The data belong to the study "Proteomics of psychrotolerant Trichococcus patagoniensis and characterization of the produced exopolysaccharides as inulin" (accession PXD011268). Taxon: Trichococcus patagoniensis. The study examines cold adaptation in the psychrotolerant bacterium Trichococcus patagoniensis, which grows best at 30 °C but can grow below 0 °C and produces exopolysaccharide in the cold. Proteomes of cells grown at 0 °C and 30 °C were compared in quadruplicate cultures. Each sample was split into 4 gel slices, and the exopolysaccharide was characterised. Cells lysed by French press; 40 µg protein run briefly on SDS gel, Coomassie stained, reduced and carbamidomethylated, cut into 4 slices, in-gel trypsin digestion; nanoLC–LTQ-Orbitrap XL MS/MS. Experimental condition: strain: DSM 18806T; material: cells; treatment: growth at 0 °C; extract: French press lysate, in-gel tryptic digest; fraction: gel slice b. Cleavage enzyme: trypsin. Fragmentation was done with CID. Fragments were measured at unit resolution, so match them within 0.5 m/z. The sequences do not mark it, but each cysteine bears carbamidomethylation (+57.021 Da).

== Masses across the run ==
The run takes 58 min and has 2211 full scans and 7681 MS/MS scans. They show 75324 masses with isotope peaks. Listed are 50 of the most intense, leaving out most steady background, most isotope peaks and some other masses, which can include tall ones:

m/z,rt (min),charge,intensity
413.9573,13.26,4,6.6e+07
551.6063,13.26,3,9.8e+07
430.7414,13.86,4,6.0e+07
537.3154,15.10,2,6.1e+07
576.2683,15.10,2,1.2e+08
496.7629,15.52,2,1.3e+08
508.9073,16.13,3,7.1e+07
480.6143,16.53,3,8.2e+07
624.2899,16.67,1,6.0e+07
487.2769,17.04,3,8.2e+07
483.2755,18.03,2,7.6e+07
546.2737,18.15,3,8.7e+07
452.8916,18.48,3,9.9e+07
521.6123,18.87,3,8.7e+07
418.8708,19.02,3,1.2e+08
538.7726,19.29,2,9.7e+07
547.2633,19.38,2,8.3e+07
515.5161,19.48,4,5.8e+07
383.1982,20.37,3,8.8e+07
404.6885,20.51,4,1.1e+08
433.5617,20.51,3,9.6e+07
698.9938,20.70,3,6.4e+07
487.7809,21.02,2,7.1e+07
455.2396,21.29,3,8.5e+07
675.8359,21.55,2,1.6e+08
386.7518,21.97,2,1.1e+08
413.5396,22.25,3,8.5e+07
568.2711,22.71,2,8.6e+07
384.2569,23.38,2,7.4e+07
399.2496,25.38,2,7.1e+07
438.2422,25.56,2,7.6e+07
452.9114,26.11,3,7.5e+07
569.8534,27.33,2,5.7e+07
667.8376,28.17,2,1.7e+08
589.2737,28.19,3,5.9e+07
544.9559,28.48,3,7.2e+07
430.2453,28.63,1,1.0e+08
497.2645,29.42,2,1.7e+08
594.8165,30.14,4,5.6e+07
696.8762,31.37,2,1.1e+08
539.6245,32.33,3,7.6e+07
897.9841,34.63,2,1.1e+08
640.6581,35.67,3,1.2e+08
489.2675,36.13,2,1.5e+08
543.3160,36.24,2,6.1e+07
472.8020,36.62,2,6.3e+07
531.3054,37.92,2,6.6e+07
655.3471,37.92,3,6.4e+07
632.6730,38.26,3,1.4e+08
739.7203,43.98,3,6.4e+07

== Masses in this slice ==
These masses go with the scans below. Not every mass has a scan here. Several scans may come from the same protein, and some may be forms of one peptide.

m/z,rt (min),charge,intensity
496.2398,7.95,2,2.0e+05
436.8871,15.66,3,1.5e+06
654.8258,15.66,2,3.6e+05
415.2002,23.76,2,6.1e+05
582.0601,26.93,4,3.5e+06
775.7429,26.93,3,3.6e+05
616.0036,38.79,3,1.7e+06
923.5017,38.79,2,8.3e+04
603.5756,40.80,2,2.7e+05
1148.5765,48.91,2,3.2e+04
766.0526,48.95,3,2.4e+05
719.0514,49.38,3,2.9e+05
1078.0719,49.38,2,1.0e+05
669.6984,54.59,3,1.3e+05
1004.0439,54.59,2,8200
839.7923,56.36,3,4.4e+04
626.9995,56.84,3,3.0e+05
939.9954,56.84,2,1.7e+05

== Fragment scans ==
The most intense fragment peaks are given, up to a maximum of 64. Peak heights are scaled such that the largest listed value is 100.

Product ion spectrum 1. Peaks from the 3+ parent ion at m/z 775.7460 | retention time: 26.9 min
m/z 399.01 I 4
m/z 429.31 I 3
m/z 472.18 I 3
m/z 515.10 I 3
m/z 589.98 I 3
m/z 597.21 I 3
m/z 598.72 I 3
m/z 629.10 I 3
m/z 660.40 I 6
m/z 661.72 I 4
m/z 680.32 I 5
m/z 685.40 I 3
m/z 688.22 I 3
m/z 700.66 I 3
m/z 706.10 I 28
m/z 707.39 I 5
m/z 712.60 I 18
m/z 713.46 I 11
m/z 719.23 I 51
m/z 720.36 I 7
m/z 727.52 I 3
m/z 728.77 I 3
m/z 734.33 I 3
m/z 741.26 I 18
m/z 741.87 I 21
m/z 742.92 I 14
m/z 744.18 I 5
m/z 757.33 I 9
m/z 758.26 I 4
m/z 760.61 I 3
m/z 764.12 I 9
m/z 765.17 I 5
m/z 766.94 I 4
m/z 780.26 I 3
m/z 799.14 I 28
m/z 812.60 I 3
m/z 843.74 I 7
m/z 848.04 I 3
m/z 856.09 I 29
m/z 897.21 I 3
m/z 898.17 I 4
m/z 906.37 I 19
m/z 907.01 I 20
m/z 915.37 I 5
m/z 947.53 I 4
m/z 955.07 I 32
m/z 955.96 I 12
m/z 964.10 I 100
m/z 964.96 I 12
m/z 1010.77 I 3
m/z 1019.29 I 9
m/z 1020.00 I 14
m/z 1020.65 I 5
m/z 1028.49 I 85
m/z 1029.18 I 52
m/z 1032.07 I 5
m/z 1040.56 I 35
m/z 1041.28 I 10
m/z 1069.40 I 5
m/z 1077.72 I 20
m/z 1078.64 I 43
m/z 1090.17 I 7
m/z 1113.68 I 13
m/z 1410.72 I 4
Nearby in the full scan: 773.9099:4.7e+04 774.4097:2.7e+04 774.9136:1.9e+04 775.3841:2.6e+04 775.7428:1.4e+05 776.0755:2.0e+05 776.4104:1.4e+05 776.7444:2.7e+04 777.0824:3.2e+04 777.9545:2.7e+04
Candidate sequences:
* VAVEDTNDAPAYHIQVIKDVK, very high, 99%
Fragment matches:
- 597.21: b6-H2O
- 706.10: y12²⁺
- 719.23: y19³⁺
- 741.87: y13²⁺
- 799.14: y14²⁺
- 856.09: y15²⁺
- 906.37: y16²⁺
- 915.37: b9
- 955.07: y17-H2O²⁺
- 964.10: y17²⁺
- 1020.00: y18-NH3²⁺ or y18-H2O²⁺
- 1028.49: y18²⁺
- 1040.56: b19²⁺
- 1090.17: b20²⁺
- 1113.68: y20²⁺
- 1410.72: y12

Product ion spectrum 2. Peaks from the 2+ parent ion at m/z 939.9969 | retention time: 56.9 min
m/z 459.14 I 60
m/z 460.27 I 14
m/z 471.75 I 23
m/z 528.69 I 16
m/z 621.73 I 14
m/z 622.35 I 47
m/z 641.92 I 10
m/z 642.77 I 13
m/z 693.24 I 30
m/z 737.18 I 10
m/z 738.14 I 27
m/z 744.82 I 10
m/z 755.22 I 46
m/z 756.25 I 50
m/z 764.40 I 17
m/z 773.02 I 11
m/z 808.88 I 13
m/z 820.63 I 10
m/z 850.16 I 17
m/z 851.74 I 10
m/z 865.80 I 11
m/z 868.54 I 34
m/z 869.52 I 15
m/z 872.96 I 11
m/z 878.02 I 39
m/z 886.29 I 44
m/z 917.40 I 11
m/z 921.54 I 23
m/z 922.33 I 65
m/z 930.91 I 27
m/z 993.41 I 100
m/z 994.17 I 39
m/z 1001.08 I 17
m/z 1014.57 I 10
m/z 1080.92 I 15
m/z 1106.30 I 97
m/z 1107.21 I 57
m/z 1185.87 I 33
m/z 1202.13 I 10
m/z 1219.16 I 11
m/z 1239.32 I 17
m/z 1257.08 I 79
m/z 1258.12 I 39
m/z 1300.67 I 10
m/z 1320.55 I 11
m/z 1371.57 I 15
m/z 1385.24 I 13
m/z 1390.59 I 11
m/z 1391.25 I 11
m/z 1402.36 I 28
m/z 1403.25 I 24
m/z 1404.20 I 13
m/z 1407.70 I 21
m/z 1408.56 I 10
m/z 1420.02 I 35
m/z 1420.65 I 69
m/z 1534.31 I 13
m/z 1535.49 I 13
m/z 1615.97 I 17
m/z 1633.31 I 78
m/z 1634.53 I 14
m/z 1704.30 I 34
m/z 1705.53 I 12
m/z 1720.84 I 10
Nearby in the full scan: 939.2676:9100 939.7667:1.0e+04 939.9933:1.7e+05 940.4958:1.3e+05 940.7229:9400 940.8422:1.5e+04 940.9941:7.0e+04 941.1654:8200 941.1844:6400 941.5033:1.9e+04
Candidate sequences:
* MNLLSTLLDNAAYNVAR, very high, 99%
Fragment matches:
- 459.14: y4
- 460.27: y4 isotope
- 622.35: y5
- 693.24: y6
- 755.22: b7-H2O
- 756.25: b7-NH3
- 764.40: y7
- 878.02: y8
- 886.29: b8
- 930.91: precursor-H2O²⁺
- 993.41: y9
- 1106.30: y10
- 1107.21: y10 isotope
- 1320.55: y12
- 1390.59: y13-NH3
- 1407.70: y13
- 1408.56: y13 isotope
- 1420.65: b13

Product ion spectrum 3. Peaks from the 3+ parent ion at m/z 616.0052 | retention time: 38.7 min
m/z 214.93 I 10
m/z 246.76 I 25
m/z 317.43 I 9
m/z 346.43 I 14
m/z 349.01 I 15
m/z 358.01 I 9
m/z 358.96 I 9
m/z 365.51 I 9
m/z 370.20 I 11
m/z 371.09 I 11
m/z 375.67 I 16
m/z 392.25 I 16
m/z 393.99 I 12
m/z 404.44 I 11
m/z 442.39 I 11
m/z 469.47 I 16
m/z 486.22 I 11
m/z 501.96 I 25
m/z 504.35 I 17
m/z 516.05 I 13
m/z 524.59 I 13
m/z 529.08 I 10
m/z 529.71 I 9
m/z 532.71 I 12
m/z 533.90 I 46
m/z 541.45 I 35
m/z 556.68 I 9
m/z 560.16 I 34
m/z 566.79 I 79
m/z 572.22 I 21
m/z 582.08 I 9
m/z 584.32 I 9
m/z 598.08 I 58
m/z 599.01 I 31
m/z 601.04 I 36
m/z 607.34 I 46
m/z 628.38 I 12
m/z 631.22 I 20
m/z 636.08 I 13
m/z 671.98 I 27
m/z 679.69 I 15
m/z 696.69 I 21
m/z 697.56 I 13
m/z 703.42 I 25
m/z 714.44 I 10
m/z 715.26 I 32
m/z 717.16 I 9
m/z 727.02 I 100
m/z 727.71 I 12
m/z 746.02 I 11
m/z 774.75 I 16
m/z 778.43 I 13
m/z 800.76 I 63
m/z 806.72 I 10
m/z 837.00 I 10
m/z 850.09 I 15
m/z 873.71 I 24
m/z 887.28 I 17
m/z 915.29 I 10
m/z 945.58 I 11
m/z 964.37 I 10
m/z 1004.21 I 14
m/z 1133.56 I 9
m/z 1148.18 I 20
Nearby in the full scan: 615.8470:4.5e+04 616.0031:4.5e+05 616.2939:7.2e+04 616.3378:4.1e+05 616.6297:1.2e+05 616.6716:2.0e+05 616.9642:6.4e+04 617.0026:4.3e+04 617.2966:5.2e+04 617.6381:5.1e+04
Candidate sequences:
* VFFPSADRVLPIEAER, very high, 98%
Fragment matches:
- 486.22: y4-H2O
- 504.35: y4
- 566.79: b10²⁺
- 671.98: b12²⁺
- 714.44: y6
- 727.02: y13²⁺
- 800.76: y14²⁺

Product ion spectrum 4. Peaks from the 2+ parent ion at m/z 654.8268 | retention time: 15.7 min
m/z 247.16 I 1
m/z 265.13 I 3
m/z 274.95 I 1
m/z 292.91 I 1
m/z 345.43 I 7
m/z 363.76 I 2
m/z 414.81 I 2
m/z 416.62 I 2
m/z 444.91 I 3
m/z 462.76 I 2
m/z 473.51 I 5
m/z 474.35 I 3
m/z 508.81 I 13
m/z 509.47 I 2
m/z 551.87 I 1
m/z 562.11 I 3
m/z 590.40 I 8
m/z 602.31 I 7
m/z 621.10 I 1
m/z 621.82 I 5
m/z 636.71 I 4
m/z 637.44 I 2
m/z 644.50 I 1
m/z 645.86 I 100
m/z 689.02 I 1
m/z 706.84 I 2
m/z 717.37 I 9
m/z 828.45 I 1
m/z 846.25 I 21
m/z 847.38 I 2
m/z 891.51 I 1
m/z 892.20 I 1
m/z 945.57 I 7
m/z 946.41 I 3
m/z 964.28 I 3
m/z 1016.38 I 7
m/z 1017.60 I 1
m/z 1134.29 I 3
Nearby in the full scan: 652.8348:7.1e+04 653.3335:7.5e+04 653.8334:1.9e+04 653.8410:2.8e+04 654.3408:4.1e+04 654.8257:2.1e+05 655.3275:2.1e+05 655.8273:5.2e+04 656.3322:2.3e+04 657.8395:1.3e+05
Candidate sequences:
* EYAVEDKEGIR, very high, 99%
Fragment matches:
- 265.13: a2
- 414.81: y7-H2O²⁺
- 444.91: b4-H2O
- 508.81: y9²⁺
- 590.40: y10²⁺
- 602.31: y5
- 645.86: precursor-H2O²⁺
- 717.37: y6
- 846.25: y7
- 847.38: y7 isotope
- 964.28: b8
- 1016.38: y9
- 1134.29: b10

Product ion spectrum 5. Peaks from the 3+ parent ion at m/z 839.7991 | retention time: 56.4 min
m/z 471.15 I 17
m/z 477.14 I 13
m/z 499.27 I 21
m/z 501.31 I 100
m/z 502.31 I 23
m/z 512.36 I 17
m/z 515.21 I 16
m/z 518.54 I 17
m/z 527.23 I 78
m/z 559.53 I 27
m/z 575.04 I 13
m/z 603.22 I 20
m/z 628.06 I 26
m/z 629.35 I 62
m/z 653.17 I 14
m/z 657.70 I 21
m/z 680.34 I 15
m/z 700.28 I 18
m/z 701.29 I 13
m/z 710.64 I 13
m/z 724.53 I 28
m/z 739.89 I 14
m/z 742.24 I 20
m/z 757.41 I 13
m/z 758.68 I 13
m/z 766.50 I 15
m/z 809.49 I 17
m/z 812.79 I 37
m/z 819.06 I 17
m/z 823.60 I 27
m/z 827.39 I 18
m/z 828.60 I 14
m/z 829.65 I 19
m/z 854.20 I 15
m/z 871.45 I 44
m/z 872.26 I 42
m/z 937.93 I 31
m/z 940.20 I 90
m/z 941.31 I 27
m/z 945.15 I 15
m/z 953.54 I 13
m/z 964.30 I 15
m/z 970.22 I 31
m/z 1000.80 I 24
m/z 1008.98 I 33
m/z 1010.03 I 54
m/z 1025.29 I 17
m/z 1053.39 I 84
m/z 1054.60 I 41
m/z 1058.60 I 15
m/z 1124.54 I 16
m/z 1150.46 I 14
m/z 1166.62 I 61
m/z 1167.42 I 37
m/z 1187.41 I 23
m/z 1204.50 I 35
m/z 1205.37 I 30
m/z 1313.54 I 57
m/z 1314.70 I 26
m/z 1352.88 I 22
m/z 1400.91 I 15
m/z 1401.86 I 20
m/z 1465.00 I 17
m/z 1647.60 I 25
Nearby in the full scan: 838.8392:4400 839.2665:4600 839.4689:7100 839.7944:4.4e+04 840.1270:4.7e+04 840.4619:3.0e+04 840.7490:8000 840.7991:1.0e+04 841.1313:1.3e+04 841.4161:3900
Candidate sequences:
* IRNDELAQIIFSFVNQKPGTAR, very high, 99%
Fragment matches:
- 471.15: a4 or b8²⁺
- 499.27: b4
- 501.31: y5
- 502.31: y5 isotope
- 527.23: b9²⁺
- 603.22: y11²⁺
- 628.06: b5
- 629.35: y6
- 657.70: b11²⁺
- 757.41: y7
- 871.45: y8
- 940.20: b8
- 941.31: b8 isotope
- 970.22: y9
- 1008.98: b17²⁺
- 1010.03: y18²⁺
- 1053.39: b9
- 1058.60: y19-H2O²⁺
- 1124.54: y20²⁺
- 1166.62: b10
- 1204.50: y11
- 1205.37: y11 isotope
- 1313.54: b11
- 1314.70: b11 isotope

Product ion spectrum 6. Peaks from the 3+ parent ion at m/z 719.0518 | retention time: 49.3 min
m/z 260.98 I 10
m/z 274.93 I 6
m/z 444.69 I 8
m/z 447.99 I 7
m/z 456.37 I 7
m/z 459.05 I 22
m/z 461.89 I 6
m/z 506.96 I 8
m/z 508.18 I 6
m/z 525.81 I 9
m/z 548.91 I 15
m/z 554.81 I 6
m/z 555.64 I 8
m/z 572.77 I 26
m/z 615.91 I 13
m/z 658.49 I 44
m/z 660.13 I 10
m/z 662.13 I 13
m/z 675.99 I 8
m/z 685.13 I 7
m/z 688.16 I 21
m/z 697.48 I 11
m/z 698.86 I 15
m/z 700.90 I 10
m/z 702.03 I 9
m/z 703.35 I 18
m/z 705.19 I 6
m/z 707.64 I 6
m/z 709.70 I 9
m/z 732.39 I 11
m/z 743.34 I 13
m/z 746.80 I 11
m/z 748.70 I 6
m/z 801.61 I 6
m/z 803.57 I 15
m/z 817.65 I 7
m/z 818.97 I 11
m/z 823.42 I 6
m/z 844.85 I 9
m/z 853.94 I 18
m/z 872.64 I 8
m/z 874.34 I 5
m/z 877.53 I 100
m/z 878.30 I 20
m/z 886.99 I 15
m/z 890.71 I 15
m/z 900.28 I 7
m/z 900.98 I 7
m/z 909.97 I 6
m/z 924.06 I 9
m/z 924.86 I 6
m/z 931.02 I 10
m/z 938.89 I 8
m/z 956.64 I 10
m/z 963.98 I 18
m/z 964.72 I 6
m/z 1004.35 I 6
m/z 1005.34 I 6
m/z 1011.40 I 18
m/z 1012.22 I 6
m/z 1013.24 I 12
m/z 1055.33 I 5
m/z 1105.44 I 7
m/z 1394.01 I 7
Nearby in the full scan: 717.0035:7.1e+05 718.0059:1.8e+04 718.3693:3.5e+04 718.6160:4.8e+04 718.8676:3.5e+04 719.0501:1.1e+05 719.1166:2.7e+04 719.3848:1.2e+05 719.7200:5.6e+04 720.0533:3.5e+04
Candidate sequences:
* FLEGAGLTQNISYVLTTAEK, high, 90%
Fragment matches:
- 260.98: b2
- 274.93: y5²⁺
- 447.99: y4
- 548.91: y5
- 572.77: b11²⁺
- 660.13: a7
- 662.13: y6
- 688.16: b7
- 697.48: b13²⁺
- 743.34: y7-H2O
- 803.57: b15²⁺
- 874.34: y17-H2O²⁺
- 900.28: b9-NH3
- 938.89: y18-H2O²⁺
- 1004.35: y19²⁺
- 1011.40: y9
- 1012.22: y9 isotope
- 1013.24: b10-H2O

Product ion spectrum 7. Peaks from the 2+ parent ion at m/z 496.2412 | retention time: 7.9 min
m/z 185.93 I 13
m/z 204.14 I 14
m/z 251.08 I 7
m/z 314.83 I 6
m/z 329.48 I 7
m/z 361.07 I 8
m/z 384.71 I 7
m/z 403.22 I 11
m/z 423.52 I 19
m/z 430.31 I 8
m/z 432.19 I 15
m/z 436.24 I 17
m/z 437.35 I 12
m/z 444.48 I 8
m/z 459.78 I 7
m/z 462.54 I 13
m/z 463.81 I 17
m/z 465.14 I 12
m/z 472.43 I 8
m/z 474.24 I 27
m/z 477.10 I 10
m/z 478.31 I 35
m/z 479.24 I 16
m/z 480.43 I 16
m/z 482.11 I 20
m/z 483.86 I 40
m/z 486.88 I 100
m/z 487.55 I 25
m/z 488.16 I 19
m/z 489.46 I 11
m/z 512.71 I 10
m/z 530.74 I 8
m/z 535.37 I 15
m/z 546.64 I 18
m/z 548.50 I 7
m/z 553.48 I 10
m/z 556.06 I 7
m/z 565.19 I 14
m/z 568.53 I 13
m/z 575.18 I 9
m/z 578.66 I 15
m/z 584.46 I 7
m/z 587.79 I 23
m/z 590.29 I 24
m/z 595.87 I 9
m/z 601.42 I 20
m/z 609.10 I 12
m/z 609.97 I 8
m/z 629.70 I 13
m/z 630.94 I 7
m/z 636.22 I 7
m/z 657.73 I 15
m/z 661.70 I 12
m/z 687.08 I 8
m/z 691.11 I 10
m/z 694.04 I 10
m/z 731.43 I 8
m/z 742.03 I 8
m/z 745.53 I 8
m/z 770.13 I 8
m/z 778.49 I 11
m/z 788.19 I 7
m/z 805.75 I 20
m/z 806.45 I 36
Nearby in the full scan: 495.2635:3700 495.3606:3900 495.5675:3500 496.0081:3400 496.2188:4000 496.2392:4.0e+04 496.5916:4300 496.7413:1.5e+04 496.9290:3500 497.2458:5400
Candidate sequences: no peptide assigned

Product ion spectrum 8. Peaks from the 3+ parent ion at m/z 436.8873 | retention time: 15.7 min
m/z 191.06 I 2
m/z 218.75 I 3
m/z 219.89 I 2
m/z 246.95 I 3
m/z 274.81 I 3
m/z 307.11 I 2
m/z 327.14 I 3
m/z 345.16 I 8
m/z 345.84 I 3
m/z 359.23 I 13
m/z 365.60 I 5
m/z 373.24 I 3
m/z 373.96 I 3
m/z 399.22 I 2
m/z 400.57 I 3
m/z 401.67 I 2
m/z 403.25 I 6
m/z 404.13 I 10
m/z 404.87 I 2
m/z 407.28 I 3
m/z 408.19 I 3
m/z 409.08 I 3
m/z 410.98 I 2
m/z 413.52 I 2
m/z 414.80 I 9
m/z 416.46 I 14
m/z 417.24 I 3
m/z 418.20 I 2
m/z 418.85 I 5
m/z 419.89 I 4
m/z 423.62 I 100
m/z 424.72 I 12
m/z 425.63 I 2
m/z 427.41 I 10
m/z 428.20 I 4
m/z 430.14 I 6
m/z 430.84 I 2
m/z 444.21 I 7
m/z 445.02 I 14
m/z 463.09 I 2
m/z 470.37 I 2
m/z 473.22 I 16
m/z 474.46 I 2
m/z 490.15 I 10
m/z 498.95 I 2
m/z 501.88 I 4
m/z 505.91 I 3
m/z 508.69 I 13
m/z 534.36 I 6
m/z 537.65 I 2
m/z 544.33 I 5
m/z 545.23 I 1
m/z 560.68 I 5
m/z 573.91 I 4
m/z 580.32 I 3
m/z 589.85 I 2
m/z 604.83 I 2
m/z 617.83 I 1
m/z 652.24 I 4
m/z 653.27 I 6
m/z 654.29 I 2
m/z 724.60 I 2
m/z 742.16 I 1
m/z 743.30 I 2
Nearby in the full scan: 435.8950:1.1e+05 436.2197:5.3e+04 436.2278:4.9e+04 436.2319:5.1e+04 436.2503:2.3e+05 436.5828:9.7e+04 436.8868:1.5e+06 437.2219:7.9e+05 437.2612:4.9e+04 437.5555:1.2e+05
Candidate sequences:
* EYAVEDKEGIR, very high, 99%
Fragment matches:
- 359.23: y6²⁺
- 414.80: y7-H2O²⁺
- 423.62: y7²⁺
- 473.22: y8²⁺
- 508.69: y9²⁺

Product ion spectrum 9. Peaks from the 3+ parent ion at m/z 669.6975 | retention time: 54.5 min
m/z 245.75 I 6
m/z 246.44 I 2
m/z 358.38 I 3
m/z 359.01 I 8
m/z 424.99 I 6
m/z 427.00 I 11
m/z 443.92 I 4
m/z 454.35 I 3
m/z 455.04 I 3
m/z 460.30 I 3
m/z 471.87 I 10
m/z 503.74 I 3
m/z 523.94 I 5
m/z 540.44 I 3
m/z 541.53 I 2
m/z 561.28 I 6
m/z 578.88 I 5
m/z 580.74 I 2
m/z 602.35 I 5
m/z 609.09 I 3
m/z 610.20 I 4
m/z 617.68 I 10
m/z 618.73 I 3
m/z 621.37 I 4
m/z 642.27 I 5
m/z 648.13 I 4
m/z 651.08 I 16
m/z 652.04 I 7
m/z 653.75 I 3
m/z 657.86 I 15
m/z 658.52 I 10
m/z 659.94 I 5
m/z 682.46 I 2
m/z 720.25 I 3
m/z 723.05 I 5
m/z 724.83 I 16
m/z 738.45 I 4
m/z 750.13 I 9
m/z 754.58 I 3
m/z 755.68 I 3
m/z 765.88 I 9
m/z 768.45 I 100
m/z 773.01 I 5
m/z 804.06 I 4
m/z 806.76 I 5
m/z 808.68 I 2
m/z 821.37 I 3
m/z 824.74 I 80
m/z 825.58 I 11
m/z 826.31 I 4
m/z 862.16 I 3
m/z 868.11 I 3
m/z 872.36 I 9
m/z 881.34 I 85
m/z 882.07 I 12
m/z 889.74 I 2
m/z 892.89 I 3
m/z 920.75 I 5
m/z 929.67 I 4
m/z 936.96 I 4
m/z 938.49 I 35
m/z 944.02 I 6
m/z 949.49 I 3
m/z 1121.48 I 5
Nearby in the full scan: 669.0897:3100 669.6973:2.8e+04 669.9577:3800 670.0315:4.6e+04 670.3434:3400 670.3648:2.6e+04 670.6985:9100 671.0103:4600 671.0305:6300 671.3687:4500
Candidate sequences:
* MNLLSTLLDNAAYNVARK, very high, 99%
Fragment matches:
- 245.75: b2
- 359.01: b3
- 471.87: b4
- 503.74: y9²⁺
- 617.68: y11²⁺
- 659.94: b6
- 724.83: y13²⁺
- 750.13: y6
- 768.45: y14²⁺
- 773.01: b7
- 824.74: y15²⁺
- 872.36: y16-H2O²⁺
- 881.34: y16²⁺
- 938.49: y17²⁺

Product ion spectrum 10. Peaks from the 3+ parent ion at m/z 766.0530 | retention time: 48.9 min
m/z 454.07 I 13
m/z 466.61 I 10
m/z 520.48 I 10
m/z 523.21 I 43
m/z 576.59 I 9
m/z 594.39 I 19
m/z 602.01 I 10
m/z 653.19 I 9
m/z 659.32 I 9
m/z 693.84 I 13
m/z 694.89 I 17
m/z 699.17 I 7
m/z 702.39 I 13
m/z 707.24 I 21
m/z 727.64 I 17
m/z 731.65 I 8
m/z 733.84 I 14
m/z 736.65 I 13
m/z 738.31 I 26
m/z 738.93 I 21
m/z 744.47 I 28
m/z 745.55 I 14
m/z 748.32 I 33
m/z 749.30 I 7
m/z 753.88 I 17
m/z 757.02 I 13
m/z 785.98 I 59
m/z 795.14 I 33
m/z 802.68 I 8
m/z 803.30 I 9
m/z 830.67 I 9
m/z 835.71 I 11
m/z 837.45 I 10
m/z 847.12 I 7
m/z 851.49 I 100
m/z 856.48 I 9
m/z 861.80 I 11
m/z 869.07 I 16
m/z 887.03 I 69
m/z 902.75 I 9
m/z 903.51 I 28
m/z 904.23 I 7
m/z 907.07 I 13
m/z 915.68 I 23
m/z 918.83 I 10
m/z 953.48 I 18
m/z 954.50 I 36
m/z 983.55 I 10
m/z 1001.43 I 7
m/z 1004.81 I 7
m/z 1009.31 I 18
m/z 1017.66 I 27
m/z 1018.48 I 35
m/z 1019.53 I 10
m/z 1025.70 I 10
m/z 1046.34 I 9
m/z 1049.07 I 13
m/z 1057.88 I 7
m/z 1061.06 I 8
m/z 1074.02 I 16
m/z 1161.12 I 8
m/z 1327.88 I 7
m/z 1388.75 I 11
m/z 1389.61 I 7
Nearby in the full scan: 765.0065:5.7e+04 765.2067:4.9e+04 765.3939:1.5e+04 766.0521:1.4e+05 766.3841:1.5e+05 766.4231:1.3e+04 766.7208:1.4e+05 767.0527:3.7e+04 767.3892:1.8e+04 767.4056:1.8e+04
Candidate sequences:
* TAVTQSDLEESVETVIAGYQR, high, 90%
Fragment matches:
- 523.21: y4
- 594.39: y5
- 707.24: y6
- 795.14: b15²⁺
- 887.03: b17²⁺
- 1018.48: y9-H2O
- 1019.53: y9-H2O isotope

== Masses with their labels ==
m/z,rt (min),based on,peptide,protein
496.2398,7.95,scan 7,unknown,-
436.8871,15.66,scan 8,EYAVEDKEGIR,pheT
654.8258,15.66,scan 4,EYAVEDKEGIR,pheT
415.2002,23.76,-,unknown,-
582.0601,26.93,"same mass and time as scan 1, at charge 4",VAVEDTNDAPAYHIQVIKDVK,pheT
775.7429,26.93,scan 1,VAVEDTNDAPAYHIQVIKDVK,pheT
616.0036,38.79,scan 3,VFFPSADRVLPIEAER,pheT
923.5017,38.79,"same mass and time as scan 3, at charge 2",VFFPSADRVLPIEAER,pheT
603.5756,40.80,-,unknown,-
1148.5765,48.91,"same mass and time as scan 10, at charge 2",TAVTQSDLEESVETVIAGYQR,ftsH
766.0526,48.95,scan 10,TAVTQSDLEESVETVIAGYQR,ftsH
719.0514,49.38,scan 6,FLEGAGLTQNISYVLTTAEK,pheT
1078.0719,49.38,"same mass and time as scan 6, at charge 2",FLEGAGLTQNISYVLTTAEK,pheT
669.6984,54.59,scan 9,MNLLSTLLDNAAYNVARK,pheT
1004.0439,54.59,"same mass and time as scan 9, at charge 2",MNLLSTLLDNAAYNVARK,pheT
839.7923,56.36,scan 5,IRNDELAQIIFSFVNQKPGTAR,AIPR protein (A0A2T5IPM6)
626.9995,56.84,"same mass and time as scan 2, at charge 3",MNLLSTLLDNAAYNVAR,pheT
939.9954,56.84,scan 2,MNLLSTLLDNAAYNVAR,pheT

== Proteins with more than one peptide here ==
- Scans 1, 2, 3, 4, 6, 8 and 9: 6 peptides of Phenylalanine--tRNA ligase beta subunit (pheT, A0A2T5IKM8). These scans cover residues 214-234, 509-528, 531-541, 555-572 and 584-599 of its 804 residues.